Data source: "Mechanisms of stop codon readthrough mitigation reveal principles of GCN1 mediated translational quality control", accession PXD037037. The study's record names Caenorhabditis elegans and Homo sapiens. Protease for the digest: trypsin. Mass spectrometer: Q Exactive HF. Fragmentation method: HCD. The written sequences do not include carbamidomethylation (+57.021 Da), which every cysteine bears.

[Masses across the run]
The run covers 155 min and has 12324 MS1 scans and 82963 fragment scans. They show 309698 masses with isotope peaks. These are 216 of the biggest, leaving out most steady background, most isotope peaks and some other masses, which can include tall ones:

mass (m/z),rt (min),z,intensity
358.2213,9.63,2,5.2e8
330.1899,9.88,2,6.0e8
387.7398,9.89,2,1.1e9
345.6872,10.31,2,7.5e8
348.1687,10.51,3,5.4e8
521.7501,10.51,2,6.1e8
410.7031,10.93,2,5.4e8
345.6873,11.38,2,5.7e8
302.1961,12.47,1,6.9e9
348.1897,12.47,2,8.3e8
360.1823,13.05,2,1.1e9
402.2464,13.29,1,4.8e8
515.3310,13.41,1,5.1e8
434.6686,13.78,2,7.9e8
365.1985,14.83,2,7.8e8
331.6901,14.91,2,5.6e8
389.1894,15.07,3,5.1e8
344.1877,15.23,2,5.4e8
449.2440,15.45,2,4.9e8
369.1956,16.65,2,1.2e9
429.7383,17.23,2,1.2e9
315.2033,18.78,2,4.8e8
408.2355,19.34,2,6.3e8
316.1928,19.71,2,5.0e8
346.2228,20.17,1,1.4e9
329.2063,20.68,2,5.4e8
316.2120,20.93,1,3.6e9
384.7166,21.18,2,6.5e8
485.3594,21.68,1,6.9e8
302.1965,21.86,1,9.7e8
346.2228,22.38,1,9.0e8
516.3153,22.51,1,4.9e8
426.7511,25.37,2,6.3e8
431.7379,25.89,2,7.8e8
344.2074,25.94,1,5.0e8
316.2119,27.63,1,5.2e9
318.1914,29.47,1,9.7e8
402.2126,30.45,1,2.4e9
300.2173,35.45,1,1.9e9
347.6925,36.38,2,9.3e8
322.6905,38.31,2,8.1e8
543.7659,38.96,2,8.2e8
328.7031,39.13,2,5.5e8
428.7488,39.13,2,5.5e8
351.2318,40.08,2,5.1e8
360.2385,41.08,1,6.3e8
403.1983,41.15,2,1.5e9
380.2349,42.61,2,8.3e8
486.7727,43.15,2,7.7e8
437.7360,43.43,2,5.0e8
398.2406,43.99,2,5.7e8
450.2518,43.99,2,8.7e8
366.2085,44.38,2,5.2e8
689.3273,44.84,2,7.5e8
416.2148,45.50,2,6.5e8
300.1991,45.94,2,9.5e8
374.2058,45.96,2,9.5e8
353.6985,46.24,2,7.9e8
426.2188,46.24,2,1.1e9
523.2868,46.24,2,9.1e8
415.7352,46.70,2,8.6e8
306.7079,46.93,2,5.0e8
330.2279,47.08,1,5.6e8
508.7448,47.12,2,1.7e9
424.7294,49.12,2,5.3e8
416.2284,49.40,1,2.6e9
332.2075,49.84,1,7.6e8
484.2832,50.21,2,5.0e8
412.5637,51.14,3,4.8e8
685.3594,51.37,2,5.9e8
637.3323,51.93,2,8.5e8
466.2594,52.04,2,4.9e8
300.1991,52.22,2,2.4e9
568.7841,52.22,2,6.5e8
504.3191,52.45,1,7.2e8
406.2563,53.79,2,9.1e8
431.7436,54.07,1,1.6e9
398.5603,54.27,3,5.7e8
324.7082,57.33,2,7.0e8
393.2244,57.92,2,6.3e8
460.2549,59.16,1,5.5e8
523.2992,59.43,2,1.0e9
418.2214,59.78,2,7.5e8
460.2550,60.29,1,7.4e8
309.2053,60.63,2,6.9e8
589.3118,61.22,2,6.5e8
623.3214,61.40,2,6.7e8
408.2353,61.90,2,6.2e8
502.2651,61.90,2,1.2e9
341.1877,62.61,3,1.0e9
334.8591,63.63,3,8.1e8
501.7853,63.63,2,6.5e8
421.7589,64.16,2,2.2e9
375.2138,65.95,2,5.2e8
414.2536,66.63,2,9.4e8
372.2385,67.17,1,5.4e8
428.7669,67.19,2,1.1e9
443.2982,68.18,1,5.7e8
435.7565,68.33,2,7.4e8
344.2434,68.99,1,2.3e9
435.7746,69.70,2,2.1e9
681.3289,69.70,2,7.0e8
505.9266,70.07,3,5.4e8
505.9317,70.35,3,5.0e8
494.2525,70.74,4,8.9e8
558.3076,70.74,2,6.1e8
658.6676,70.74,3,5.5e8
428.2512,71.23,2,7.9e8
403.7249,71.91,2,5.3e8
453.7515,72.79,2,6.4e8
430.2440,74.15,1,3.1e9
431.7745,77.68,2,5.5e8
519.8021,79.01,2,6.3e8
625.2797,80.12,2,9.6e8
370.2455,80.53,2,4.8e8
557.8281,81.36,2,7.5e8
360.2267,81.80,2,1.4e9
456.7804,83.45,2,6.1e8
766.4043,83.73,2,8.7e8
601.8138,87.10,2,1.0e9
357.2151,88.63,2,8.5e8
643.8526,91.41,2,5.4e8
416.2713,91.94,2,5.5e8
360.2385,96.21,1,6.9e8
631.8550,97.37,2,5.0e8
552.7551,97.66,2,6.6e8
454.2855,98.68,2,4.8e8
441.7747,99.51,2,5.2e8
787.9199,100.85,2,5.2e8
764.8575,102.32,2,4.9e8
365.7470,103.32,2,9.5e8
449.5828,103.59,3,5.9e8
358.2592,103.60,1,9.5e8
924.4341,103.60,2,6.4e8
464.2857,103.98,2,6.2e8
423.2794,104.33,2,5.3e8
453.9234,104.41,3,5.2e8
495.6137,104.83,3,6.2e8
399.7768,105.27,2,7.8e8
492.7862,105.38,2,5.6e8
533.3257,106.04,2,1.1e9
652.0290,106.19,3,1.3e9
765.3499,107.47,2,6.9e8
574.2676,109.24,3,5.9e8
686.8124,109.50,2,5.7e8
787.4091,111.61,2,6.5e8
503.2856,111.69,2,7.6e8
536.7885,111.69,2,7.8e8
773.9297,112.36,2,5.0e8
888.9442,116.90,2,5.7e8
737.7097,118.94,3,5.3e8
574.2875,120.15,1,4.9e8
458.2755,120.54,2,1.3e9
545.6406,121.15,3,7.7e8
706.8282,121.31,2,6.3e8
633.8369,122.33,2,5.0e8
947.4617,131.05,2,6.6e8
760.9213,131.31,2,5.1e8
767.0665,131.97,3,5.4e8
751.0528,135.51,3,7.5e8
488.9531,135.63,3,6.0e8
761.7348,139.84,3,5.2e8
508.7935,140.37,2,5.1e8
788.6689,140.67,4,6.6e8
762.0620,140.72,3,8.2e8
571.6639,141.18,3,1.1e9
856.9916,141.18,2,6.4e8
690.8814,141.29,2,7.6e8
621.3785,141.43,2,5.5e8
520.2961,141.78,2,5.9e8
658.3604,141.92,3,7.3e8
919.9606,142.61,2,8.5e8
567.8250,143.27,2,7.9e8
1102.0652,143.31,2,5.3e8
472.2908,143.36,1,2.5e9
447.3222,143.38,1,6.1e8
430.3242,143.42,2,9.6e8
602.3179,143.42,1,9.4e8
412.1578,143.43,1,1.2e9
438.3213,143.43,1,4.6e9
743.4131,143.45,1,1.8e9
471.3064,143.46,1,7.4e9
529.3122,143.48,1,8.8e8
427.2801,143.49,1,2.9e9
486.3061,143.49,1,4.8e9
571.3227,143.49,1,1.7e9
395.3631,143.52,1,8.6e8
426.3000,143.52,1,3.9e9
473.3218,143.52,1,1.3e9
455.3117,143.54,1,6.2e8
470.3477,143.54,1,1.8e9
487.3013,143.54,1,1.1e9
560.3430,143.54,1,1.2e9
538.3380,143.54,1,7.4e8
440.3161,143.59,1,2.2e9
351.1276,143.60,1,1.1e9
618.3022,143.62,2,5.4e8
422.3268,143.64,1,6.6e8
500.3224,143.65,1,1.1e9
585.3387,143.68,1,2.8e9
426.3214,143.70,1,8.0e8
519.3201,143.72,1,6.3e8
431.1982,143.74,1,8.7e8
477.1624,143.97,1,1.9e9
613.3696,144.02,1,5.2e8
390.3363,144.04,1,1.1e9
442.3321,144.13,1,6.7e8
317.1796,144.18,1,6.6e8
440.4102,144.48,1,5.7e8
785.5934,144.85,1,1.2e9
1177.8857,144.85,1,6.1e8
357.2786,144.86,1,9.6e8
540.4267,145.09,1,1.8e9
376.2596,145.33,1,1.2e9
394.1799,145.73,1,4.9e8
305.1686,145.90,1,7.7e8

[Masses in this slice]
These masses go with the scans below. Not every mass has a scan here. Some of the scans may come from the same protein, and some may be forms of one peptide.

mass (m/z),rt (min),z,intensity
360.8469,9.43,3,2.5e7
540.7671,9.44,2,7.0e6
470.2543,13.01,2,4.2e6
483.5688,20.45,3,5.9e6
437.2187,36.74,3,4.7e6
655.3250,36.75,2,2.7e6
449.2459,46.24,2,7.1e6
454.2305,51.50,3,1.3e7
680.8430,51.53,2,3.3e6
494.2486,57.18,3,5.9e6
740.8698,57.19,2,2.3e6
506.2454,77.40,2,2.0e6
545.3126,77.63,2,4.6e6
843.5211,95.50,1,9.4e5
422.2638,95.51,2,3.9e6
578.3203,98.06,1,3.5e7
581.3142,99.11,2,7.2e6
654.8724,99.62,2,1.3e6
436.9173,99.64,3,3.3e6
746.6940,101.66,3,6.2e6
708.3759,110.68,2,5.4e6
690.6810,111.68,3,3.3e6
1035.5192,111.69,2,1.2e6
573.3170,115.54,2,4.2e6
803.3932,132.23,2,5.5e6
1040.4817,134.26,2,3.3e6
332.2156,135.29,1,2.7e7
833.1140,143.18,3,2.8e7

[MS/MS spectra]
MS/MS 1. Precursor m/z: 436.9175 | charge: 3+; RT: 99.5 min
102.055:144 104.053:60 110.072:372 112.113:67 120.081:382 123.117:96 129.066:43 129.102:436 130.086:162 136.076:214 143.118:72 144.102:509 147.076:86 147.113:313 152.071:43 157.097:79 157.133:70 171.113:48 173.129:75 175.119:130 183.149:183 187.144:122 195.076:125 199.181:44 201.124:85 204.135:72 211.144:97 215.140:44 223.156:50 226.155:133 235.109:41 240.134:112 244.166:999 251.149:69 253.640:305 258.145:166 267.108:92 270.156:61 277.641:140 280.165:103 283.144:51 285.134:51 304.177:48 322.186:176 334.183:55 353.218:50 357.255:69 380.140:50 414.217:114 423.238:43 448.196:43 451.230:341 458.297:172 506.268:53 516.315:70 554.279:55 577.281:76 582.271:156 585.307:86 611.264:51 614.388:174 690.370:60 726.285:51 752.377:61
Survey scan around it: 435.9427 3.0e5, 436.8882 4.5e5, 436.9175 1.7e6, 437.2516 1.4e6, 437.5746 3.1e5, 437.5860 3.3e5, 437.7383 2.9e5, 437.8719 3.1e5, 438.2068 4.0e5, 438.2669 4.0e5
Annotation: y1 (147.113), y2 (244.166), y4 (458.297), y6 (614.388), b3 (322.186), b4 (451.230), b5 (582.271), b7 (752.377), y1-18 (129.102), y1-17 (130.086), y2-18 (226.155), b3-18 (304.177), a2 (157.133), a4 (423.238), a5 (554.279), int(GVT-18) (240.134), int(GVT) (258.145), imm(E) (102.055), imm(M) (104.053), imm(H) (110.072)
Leading candidate: ALHEMIGVTLPK, high, 99%
Protein: Sodium- and chloride-dependent betaine transporter (snf-3, G5EBN9)

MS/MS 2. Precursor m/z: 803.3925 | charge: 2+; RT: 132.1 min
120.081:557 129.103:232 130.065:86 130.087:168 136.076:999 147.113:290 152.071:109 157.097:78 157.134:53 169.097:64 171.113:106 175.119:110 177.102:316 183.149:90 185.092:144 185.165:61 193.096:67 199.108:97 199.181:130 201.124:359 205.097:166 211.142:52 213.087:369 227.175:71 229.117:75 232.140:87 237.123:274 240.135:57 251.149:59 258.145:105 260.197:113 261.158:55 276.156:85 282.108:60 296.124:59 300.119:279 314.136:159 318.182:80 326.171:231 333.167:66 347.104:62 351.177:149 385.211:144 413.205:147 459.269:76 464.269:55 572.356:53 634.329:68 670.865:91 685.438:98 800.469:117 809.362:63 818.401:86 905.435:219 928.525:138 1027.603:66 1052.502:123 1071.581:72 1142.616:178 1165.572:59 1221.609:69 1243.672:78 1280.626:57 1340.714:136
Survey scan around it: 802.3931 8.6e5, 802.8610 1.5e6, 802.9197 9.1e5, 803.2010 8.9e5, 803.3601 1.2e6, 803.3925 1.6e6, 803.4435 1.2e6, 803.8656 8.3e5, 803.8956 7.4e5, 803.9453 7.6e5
Annotation: y1 (147.113), y2 (260.197), y8 (818.401), y9 (905.435), y10 (1052.502), b2 (229.117), b3 (326.171), y1-18 (129.103), y1-17 (130.087), a2 (201.124), imm(F) (120.081)
Leading candidate: DIPDLFSGNNSADLK, high, 99%
Protein: Intron-binding protein aquarius (emb-4, Q9U1Q7)

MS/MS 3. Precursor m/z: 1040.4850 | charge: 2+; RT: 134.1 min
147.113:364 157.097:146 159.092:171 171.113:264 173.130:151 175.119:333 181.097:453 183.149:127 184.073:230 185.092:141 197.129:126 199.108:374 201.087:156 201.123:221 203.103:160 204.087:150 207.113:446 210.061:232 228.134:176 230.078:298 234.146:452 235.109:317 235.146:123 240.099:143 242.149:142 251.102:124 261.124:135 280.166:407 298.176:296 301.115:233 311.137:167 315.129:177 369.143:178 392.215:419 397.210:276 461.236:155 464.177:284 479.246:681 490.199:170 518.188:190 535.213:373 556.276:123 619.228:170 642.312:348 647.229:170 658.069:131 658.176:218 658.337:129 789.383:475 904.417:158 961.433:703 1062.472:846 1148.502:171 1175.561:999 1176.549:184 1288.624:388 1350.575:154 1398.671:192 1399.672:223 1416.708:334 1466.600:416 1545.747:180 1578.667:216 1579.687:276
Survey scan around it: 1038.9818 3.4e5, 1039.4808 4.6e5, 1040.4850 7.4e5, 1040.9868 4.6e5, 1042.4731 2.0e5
Annotation: y1 (147.113), y2 (234.146), y4 (392.215), y5 (479.246), y6 (642.312), y7 (789.383), y8 (904.417), y9 (961.433), y10 (1062.472), y11 (1175.561), y12 (1288.624), y13 (1416.708), y14 (1545.747), b2 (235.109), b4 (464.177), b5 (535.213), b11 (1176.549), y5-18 (461.236), y13-18 (1398.671), y13-17 (1399.672), b5-17 (518.188), b6-17 (647.229), a2 (207.113), int(AE) (201.087), int(DN) (230.078), int(QL) (242.149), int(YS) (251.102), int(DNA) (301.115), int(FY) (311.137), int(NAE) (315.129)
Leading candidate: AYDNAEQLLTGDFYSGTSK, high, 99%
Protein: Glutathione S-transferase omega (C02D5.4, D7SFI3)

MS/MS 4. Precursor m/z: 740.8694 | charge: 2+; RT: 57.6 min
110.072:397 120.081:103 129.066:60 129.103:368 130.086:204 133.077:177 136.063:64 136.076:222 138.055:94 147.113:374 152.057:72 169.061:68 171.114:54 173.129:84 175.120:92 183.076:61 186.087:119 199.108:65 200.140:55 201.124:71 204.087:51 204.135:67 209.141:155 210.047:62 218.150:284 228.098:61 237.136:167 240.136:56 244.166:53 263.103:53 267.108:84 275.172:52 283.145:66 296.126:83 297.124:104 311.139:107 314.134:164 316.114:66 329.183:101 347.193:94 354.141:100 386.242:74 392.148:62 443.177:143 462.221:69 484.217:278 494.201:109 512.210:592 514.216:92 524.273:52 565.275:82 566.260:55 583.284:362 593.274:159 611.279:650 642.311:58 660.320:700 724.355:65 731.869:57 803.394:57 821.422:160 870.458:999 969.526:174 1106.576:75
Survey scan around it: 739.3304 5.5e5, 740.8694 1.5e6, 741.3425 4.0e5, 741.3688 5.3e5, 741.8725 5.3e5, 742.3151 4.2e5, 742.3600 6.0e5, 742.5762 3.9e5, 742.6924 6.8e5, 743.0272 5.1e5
Annotation: y1 (147.113), y2 (218.150), y3 (347.193), y4 (462.221), y6 (660.320), y8 (870.458), y9 (969.526), y10 (1106.576), b5 (512.210), b6 (611.279), b8 (821.422), y1-18 (129.103), y1-17 (130.086), y2-18 (200.140), y2-17 (201.124), y3-18 (329.183), y6-18 (642.311), b3-18 (228.098), b5-18 (494.201), b6-18 (593.274), a5 (484.217), a6 (583.284), parent-18^2 (731.869), int(PT-28) (171.114), int(PT) (199.108), int(HV-28) (209.141), int(HV) (237.136), int(EH) (267.108), int(PTD-18) (296.126), int(PTD) (314.134), int(DEA) (316.114), int(SEH) (354.141), int(PTDE) (443.177), int(PTDEA) (514.216), int(PLPTD) (524.273), imm(H) (110.072)
Leading candidate: GTSEHVPLPTDEAK, high, 99%
Protein: Sodium- and chloride-dependent betaine transporter (snf-3, G5EBN9)

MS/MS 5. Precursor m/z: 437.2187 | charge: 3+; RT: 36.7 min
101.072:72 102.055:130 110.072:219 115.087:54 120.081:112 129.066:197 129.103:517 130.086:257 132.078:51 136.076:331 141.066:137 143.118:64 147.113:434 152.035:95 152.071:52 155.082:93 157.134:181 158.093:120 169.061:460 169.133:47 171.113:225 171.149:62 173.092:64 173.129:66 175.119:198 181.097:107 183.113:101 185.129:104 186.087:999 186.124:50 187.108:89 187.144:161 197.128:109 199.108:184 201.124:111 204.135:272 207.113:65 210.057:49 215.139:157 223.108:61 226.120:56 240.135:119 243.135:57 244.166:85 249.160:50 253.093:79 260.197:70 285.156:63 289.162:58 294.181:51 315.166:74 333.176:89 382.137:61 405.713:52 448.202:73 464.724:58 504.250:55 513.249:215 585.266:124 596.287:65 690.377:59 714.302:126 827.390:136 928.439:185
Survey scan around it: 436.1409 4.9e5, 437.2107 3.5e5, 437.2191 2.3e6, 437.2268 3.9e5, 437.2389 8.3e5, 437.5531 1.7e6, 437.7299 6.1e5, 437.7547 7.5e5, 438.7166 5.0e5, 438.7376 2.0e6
Annotation: y1 (147.113), y2 (204.135), y3 (333.176), y4 (448.202), y5 (585.266), y6 (714.302), y7 (827.390), y8 (928.439), y8^2 (464.724), y9^2 (513.249), b2 (186.087), b3 (285.156), y1-18 (129.103), y1-17 (130.086), y2-18 (186.124), y2-17 (187.108), y3-18 (315.166), b2-17 (169.061), a2 (158.093), int(VP-28) (169.133), int(PT-28) (171.113), int(PT-18) (181.097), int(TL-28) (187.144), int(VP) (197.128), int(PT) (199.108), int(TL) (215.139), int(LE) (243.135), int(HD) (253.093), int(EHD) (382.137), imm(Q) (101.072), imm(E) (102.055), imm(H) (110.072)
Leading candidate: GQVPTLEHDEGK, high, 99%
Protein: Glutathione S-transferase omega (C02D5.4, D7SFI3)

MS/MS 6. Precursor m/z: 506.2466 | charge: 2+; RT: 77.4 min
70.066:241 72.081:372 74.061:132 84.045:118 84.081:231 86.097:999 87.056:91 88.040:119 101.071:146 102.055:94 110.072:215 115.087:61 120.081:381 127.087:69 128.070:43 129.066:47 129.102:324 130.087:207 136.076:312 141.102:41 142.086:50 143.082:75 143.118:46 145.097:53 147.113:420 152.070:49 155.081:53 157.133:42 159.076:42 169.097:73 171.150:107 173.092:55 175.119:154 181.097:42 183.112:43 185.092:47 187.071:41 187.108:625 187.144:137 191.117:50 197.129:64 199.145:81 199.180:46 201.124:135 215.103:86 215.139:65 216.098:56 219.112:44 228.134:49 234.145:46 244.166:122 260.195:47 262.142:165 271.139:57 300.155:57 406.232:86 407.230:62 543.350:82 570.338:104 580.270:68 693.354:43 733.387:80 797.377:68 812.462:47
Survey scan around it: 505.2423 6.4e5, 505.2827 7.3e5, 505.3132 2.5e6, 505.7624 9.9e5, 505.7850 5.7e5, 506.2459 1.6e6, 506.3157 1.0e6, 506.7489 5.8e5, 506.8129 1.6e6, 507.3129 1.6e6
Annotation: y1 (147.113), y2 (260.195), y3 (407.230), y6 (797.377), b2 (215.103), y1-18 (129.102), y1-17 (130.087), y6-64 (733.387), a1 (88.040), a2 (187.108), imm(V) (72.081), imm(E-18) (84.045), imm(K-17) (84.081), imm(L/I) (86.097), imm(N) (87.056), imm(E) (102.055), imm(F) (120.081)
Leading candidate: DVNFEM[Oxidation]IK, fairly high, 95%
Protein: T-complex protein 1 subunit epsilon (cct-5, P47209)

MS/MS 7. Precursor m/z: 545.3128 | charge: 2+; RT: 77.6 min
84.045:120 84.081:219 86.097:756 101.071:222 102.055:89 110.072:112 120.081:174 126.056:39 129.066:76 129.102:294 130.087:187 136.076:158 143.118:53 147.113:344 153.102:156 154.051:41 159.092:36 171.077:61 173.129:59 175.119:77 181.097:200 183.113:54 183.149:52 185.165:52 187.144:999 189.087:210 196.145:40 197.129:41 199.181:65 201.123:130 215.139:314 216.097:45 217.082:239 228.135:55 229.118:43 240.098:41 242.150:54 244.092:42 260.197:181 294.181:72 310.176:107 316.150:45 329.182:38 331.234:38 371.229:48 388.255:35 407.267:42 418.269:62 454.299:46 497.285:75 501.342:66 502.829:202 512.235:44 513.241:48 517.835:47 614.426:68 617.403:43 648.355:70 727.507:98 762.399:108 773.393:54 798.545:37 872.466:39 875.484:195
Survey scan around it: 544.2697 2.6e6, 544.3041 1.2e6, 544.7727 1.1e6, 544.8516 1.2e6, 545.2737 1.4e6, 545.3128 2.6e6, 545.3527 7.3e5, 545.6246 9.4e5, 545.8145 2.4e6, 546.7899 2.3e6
Annotation: y1 (147.113), y2 (260.197), y3 (331.234), y4 (418.269), y6 (648.355), y7 (762.399), y8 (875.484), b2 (215.139), y1-18 (129.102), y1-17 (130.087), b2-18 (197.129), a2 (187.144), int(ES-28) (189.087), int(NT) (216.097), int(ES) (217.082), int(LN) (228.135), int(LNT) (329.182), imm(E-18) (84.045), imm(K-17) (84.081), imm(L/I) (86.097), imm(E) (102.055)
Leading candidate: TLLNTESALK, high, 99%
Protein: BTB domain-containing protein (CELE_T05E12.3, Q9XUR6)

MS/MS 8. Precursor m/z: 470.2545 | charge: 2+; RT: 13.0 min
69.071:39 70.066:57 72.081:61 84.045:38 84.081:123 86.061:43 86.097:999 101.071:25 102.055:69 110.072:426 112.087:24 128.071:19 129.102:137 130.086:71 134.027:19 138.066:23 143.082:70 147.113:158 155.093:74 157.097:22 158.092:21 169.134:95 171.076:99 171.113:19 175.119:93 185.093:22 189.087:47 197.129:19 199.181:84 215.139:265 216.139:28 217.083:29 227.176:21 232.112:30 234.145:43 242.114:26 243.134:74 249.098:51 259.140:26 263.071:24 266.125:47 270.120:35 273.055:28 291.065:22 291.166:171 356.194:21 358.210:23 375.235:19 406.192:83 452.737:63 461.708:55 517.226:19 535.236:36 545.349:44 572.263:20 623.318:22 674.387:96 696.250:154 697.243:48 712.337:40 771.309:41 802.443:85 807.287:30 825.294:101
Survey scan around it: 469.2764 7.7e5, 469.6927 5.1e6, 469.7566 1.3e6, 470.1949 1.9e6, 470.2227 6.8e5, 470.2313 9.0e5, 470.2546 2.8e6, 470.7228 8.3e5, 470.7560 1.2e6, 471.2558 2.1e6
Annotation: y1 (175.119), y3 (375.235), y6 (674.387), y7 (802.443), b2 (266.125), y1-17 (158.092), y2-17 (259.140), y3-17 (358.210), b2-17 (249.098), imm(V) (72.081), imm(E-18) (84.045), imm(Q) (101.071), imm(E) (102.055), imm(H) (110.072), imm(R-17) (112.087)
Leading candidate: HQEAVVTR, high, 98%
Protein: Intron-binding protein aquarius (emb-4, Q9U1Q7)

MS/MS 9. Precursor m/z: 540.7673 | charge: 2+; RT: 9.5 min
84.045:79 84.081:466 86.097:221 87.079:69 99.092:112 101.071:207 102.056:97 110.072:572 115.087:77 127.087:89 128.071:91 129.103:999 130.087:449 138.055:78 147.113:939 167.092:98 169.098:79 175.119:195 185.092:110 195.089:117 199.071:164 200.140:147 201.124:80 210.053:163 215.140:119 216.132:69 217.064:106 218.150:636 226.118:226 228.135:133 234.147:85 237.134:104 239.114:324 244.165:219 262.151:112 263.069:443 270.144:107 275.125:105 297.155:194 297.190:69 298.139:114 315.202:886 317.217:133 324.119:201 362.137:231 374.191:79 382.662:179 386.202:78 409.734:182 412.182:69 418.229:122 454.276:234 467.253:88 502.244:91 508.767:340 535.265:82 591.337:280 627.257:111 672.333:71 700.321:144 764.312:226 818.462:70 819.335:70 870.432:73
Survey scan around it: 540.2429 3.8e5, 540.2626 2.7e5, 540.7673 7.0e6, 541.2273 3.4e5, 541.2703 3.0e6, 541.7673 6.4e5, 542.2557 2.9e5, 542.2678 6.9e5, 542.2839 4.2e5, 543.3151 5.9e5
Annotation: y1 (147.113), y2 (218.150), y3 (317.217), y4 (454.276), y5 (591.337), y7 (818.462), y7^2 (409.734), y8^2 (467.253), b2 (263.069), b3 (362.137), b5 (627.257), b6 (764.312), b6^2 (382.662), y1-18 (129.103), y1-17 (130.087), y2-18 (200.140), y2-17 (201.124), b2-64 (199.071), b3-64 (298.139), parent-64^2 (508.767), int(HHV) (374.191), imm(Q-17) (84.045), imm(K-17) (84.081), imm(Q) (101.071), imm(H) (110.072)
Leading candidate: M[Oxidation]DVQHHVAK, high, 99%
Protein: T-complex protein 1 subunit epsilon (cct-5, P47209)

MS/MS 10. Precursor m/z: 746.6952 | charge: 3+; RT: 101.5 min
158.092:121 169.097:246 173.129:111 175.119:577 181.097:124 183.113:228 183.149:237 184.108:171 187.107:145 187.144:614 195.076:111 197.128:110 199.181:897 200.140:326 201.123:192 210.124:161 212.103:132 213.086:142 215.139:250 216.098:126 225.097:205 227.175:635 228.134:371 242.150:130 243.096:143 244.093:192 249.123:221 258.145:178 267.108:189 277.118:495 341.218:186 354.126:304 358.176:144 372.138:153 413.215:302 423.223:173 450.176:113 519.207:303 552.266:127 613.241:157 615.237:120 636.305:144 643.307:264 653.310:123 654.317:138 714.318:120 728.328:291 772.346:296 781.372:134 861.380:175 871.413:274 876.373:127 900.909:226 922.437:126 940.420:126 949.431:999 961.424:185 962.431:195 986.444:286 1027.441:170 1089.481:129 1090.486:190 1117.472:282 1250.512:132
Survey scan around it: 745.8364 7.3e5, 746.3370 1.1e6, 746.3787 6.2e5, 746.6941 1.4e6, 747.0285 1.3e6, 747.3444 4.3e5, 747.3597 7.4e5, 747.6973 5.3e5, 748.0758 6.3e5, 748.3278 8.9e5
Annotation: y3 (413.215), y5 (643.307), y6 (772.346), y7 (871.413), y8 (986.444), y9 (1117.472), y15^2 (900.909), y16^2 (949.431), b2 (227.175), b3 (341.218), y2-18 (258.145), y16-18^2 (940.420), a2 (199.181), int(PPID) (423.223), int(PPIDE) (552.266)
Leading candidate: LLNPPIDETQMDVETEHEK, high, 99%
Protein: Intron-binding protein aquarius (emb-4, Q9U1Q7)

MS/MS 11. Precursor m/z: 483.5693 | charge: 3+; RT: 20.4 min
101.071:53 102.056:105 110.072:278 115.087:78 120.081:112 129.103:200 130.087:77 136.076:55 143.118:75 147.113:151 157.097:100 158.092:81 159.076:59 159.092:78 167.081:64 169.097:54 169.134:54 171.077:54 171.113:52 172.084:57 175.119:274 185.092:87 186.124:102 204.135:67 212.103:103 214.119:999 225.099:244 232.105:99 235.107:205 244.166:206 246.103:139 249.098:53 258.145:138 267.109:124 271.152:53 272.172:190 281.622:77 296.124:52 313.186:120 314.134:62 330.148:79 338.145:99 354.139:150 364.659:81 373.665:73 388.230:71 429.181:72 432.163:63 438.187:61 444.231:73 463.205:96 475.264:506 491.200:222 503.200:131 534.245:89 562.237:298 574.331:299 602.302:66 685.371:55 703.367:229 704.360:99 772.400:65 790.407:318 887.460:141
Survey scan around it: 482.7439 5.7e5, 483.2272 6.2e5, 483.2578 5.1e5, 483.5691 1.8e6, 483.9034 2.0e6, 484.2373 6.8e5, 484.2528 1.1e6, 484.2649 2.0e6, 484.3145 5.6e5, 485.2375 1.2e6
Annotation: y1 (175.119), y3 (388.230), y4 (475.264), y5 (574.331), y6 (703.367), y7 (790.407), y8 (887.460), y8^2 (444.231), b2 (225.099), b3 (354.139), b4 (491.200), b4^2 (246.103), b5 (562.237), b5^2 (281.622), b6^2 (330.148), b7^2 (373.665), b8^2 (438.187), y1-17 (158.092), y7-18 (772.400), b7-18^2 (364.659), b8-18^2 (429.181), a4 (463.205), a5 (534.245), int(PS-28) (157.097), int(PS-18) (167.081), int(AP) (169.097), int(PS) (185.092), int(NV-28) (186.124), int(NV) (214.119), int(HE-18) (249.098), int(HE) (267.109), int(PSE-18) (296.124), int(PSE) (314.134), int(EHA) (338.145), imm(E) (102.056), imm(H) (110.072)
Leading candidate: SHEHAPSEVSNVR, high, 99%
Protein: Ig-like and fibronectin type-III domain-containing protein 2 (igdb-2, O18023) (or a close relative)

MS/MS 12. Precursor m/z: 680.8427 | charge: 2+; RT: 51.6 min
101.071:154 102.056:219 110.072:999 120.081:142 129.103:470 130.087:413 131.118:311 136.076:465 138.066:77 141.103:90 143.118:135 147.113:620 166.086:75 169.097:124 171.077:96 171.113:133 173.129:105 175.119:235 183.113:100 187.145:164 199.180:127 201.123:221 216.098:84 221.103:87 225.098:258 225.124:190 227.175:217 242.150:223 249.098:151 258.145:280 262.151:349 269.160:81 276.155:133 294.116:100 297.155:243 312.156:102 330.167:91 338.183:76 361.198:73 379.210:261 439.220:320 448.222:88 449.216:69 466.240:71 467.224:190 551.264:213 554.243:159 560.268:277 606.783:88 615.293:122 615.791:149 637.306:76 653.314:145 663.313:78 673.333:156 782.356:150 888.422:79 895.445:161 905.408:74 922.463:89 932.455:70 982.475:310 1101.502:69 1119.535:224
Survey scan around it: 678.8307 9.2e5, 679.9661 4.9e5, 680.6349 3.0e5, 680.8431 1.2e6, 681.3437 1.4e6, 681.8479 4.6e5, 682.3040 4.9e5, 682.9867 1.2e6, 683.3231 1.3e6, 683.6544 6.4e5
Annotation: y1 (147.113), y2 (276.155), y3 (439.220), y4 (554.243), y5 (653.314), y6 (782.356), y7 (895.445), y7^2 (448.222), y8 (982.475), y9 (1119.535), y9^2 (560.268), b2 (242.150), b3 (379.210), b4 (466.240), b8 (922.463), y1-18 (129.103), y1-17 (130.087), y2-18 (258.145), y9-18^2 (551.264), y10-18^2 (615.293), y10-17^2 (615.791), b2-17 (225.124), b3-18 (361.198), b4-17 (449.216), int(SI-28) (173.129), int(SI-18) (183.113), int(SI) (201.123), int(HS) (225.098), int(SIE-18) (312.156), int(SIE) (330.167), int(HSI) (338.183), int(HSIE) (467.224), imm(Q) (101.071), imm(E) (102.056), imm(H) (110.072), imm(Y) (136.076)
Leading candidate: IQHSIEVDYEK, high, 99%
Protein: Ig-like and fibronectin type-III domain-containing protein 2 (igdb-2, O18023)

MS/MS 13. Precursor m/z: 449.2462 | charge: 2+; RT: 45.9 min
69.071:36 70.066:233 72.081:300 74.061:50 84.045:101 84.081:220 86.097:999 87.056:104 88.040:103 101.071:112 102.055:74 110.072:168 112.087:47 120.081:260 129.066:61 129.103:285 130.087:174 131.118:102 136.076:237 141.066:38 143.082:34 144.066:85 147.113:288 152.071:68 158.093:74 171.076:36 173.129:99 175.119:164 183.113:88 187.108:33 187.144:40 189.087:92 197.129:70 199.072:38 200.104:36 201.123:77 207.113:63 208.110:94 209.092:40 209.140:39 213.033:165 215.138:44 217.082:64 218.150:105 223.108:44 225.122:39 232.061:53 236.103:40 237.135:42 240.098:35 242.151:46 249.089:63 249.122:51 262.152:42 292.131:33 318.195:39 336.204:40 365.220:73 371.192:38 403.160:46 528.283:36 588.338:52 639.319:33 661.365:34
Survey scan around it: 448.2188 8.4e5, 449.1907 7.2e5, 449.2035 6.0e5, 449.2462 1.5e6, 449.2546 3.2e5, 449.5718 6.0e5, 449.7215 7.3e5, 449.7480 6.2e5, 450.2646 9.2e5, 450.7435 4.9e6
Annotation: y1 (147.113), y2 (218.150), y3 (365.220), y4 (528.283), b2 (242.151), y1-18 (129.103), y1-17 (130.087), y2-17 (201.123), y5-17 (639.319), b2-17 (225.122), imm(Q-17) (84.045), imm(K-17) (84.081), imm(L/I) (86.097), imm(Q) (101.071), imm(F) (120.081), imm(Y) (136.076)
Leading candidate: IQQYFAK, fairly high, 95%
Protein: BTB domain-containing protein (CELE_T05E12.3, Q9XUR6)

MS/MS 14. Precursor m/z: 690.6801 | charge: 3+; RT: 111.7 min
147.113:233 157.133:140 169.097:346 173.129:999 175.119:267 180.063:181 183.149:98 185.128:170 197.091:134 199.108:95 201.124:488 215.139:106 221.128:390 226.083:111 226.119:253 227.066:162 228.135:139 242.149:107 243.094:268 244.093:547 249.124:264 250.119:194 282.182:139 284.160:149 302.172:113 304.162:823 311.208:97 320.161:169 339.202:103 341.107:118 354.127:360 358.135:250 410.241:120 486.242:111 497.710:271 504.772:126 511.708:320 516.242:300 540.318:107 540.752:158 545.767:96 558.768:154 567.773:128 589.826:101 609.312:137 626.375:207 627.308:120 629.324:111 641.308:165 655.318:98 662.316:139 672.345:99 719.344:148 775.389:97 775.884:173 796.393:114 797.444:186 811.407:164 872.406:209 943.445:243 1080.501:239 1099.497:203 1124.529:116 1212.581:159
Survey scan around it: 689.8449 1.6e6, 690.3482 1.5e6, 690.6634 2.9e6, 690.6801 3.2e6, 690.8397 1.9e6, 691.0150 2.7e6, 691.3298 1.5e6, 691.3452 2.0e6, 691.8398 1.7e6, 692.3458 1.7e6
Annotation: y1 (175.119), y2 (304.162), y4 (516.242), y5 (629.324), y7 (872.406), y8 (943.445), y9 (1080.501), y9^2 (540.752), y12^2 (662.316), y13^2 (719.344), y14^2 (775.884), y15^2 (811.407), b2 (201.124), b3 (302.172), b3-18 (284.160), a2 (173.129), int(TFA) (320.161)
Leading candidate: SITFALNSGVHANEIPDER, high, 99%
Protein: Germinal center kinase 3 (gck-3, G5EEN4)

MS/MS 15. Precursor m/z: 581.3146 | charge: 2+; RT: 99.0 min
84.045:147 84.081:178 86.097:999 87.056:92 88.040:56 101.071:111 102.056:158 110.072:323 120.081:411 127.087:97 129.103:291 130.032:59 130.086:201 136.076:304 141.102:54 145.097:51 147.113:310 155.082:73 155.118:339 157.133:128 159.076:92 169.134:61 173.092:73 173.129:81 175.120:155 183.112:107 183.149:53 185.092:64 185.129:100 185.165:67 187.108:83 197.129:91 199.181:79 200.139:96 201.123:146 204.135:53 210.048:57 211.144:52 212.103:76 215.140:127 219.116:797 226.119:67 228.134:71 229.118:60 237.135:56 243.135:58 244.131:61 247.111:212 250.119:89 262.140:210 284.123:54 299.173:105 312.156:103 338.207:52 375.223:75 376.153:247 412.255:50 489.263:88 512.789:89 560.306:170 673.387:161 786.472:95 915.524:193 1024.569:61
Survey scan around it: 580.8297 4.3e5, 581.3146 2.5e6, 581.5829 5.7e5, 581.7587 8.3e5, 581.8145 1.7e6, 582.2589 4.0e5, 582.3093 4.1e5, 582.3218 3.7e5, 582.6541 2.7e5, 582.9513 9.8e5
Annotation: y1 (147.113), y2 (262.140), y3 (375.223), y4 (489.263), y5 (560.306), y6 (673.387), y7 (786.472), y8 (915.524), b2 (247.111), b3 (376.153), y1-18 (129.103), y1-17 (130.086), y2-18 (244.131), b2-64 (183.112), b3-64 (312.156), a2 (219.116), int(LA-28) (157.133), int(LA) (185.129), int(NI-28) (200.139), int(VE-28) (201.123), int(EI-28) (215.140), int(NI) (228.134), int(VE) (229.118), int(EI) (243.135), int(LAN) (299.173), int(ILAN) (412.255), imm(E-18) (84.045), imm(K-17) (84.081), imm(L/I) (86.097), imm(N) (87.056), imm(D) (88.040), imm(E) (102.056)
Leading candidate: M[Oxidation]VEILANIDK, high, 99%
Protein: BTB domain-containing protein (CELE_T05E12.3, Q9XUR6)

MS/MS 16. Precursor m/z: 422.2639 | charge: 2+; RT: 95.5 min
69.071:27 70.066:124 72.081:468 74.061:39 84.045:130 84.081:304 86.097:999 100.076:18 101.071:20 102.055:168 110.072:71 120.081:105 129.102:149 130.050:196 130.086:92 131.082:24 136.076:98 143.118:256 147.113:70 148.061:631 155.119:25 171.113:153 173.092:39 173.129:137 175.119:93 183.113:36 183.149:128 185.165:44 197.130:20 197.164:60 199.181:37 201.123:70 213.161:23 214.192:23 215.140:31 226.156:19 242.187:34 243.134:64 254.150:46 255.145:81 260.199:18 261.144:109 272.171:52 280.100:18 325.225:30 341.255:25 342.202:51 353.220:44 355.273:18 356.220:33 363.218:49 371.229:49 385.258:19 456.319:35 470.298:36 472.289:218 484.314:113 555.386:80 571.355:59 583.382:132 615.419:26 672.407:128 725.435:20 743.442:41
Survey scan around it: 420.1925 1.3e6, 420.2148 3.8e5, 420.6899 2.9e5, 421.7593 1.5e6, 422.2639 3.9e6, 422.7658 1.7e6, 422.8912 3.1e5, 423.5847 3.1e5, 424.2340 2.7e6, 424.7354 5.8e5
Annotation: y1 (148.061), y2 (261.144), b2 (242.187), b3 (371.229), b4 (484.314), b5 (583.382), y1-18 (130.050), y2-18 (243.134), y3-18 (342.202), b3-18 (353.220), a2 (214.192), a4 (456.319), a5 (555.386), int(IV-28) (185.165), int(IV) (213.161), int(LEI) (356.220), imm(V) (72.081), imm(E-18) (84.045), imm(K-17) (84.081), imm(L/I) (86.097), imm(E) (102.055)
Leading candidate: KLEIVIE, fairly high, 95%
Protein: BTB domain-containing protein (CELE_T05E12.3, Q9XUR6)
Apparently also in the isolation window: VATVSLPR/2 at m/z 421.76, with b2 (171.113), y1 (175.119), y2 (272.171), y3 (385.258), y4 (472.289), y5 (571.355), y6 (672.407), y7 (743.442)

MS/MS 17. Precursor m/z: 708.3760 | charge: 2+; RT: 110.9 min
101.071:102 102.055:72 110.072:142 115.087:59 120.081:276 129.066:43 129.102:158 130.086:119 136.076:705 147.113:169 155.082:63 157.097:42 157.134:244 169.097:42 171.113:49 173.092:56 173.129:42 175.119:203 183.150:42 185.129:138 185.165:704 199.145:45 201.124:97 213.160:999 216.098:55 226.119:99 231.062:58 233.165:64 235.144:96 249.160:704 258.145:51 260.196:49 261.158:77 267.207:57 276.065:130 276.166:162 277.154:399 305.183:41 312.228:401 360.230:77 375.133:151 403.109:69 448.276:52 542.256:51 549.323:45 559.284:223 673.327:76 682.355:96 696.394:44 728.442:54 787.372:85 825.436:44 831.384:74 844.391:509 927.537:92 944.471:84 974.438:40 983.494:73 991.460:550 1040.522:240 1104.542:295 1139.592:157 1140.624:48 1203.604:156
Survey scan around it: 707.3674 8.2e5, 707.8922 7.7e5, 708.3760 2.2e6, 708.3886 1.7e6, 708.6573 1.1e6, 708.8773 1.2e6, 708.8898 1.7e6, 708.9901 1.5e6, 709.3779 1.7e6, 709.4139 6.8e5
Annotation: y1 (147.113), y2 (260.196), y4 (448.276), y5 (549.323), y6 (696.394), y7 (825.436), y9 (983.494), y10 (1040.522), y11 (1139.592), b2 (277.154), y1-18 (129.102), y1-17 (130.086), a2 (249.160), int(GGT) (216.098), imm(E) (102.055), imm(F) (120.081), imm(Y) (136.076)
Leading candidate: LYVGGTEFTTSIK, high, 99%
Protein: BTB domain-containing protein (CELE_T05E12.3, Q9XUR6)

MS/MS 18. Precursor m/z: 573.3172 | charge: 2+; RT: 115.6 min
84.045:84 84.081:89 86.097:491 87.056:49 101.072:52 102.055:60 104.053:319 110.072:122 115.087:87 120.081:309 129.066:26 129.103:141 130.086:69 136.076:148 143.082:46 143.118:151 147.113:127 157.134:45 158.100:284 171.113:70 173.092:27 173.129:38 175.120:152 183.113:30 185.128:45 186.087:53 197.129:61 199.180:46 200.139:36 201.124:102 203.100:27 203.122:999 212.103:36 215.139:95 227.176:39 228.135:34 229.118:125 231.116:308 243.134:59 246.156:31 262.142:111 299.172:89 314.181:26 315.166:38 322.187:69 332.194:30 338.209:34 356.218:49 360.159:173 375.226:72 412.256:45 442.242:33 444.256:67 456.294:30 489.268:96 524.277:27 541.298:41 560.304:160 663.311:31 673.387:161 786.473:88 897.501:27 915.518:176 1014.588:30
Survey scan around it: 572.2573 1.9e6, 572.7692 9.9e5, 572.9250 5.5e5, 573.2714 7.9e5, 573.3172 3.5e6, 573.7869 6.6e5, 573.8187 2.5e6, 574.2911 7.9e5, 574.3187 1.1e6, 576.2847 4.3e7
Compared with scan 15, the neutral mass is about 15.99 Da lighter. Recurring here: that scan's y1, y2, y3, y4, y5, y6, y7 and y8. Moved by the same mass: scan 15's b2 to 231.116, b3 to 360.159.
Annotation: y1 (147.113), y2 (262.142), y3 (375.226), y4 (489.268), y5 (560.304), y6 (673.387), y7 (786.473), y8 (915.518), y9 (1014.588), b2 (231.116), b3 (360.159), y1-18 (129.103), y1-17 (130.086), y8-18 (897.501), a2 (203.122), int(LA-28) (157.134), int(LA) (185.128), int(AN) (186.087), int(IL-28) (199.180), int(NI-28) (200.139), int(VE-28) (201.124), int(EI-28) (215.139), int(IL) (227.176), int(NI) (228.135), int(VE) (229.118), int(EI) (243.134), int(LAN) (299.172), int(EIL-18) (338.209), int(EIL) (356.218), int(ILAN) (412.256), imm(E-18) (84.045), imm(K-17) (84.081), imm(L/I) (86.097), imm(N) (87.056), imm(E) (102.055), imm(M) (104.053)
Leading candidate: MVEILANIDK, high, 99%
Protein: BTB domain-containing protein (CELE_T05E12.3, Q9XUR6)

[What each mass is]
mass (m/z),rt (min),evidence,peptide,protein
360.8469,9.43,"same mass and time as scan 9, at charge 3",M[Oxidation]DVQHHVAK,cct-5
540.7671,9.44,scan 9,M[Oxidation]DVQHHVAK,cct-5
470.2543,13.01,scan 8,HQEAVVTR,emb-4
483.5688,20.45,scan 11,SHEHAPSEVSNVR,igdb-2 (or a close relative)
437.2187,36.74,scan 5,GQVPTLEHDEGK,C02D5.4
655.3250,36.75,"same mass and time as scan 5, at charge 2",GQVPTLEHDEGK,C02D5.4
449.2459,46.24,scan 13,IQQYFAK,BTB domain-containing protein (Q9XUR6)
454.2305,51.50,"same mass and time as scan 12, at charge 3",IQHSIEVDYEK,igdb-2
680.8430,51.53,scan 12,IQHSIEVDYEK,igdb-2
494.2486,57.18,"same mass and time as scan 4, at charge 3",GTSEHVPLPTDEAK,snf-3
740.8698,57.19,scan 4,GTSEHVPLPTDEAK,snf-3
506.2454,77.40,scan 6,DVNFEM[Oxidation]IK,cct-5
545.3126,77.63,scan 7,TLLNTESALK,BTB domain-containing protein (Q9XUR6)
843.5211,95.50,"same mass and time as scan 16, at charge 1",KLEIVIE,BTB domain-containing protein (Q9XUR6)
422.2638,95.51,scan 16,KLEIVIE,BTB domain-containing protein (Q9XUR6)
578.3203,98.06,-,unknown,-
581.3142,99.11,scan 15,M[Oxidation]VEILANIDK,BTB domain-containing protein (Q9XUR6)
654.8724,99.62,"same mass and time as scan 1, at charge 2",ALHEMIGVTLPK,snf-3
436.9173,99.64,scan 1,ALHEMIGVTLPK,snf-3
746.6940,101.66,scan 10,LLNPPIDETQMDVETEHEK,emb-4
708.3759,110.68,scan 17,LYVGGTEFTTSIK,BTB domain-containing protein (Q9XUR6)
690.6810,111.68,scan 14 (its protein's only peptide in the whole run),SITFALNSGVHANEIPDER,gck-3 (rests on one peptide)
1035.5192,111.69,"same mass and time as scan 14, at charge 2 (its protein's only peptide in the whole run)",SITFALNSGVHANEIPDER,gck-3 (rests on one peptide)
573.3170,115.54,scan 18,MVEILANIDK,BTB domain-containing protein (Q9XUR6)
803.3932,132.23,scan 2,DIPDLFSGNNSADLK,emb-4
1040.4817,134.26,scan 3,AYDNAEQLLTGDFYSGTSK,C02D5.4
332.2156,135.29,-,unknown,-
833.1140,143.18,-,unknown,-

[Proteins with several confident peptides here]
- Scans 1 and 4: 2 peptides of Sodium- and chloride-dependent betaine transporter (snf-3, G5EBN9). These scans cover residues 2-15 and 480-491 of its 600 residues.
- Scans 2, 8 and 10: 3 peptides of Intron-binding protein aquarius (emb-4, Q9U1Q7). These scans cover residues 6-13, 980-994 and 1396-1414 of its 1467 residues.
- Scans 3 and 5: 2 peptides of Glutathione S-transferase omega (C02D5.4, D7SFI3). These scans cover residues 73-84 and 155-173 of its 254 residues.
- Scans 6 and 9: 2 peptides of T-complex protein 1 subunit epsilon (cct-5, P47209). These scans cover residues 82-90 and 202-209 of its 542 residues.
- Scans 7, 13, 15, 16, 17 and 18: 5 peptides of BTB domain-containing protein (CELE_T05E12.3, Q9XUR6). These scans cover residues 24-46, 148-157, 242-248 and 255-261 of its 261 residues.
- Scans 11 and 12: 2 peptides of Ig-like and fibronectin type-III domain-containing protein 2 (igdb-2, O18023). These scans cover residues 96-106 and 1310-1322 of its 1526 residues. 1 of the peptides could also come from a close relative.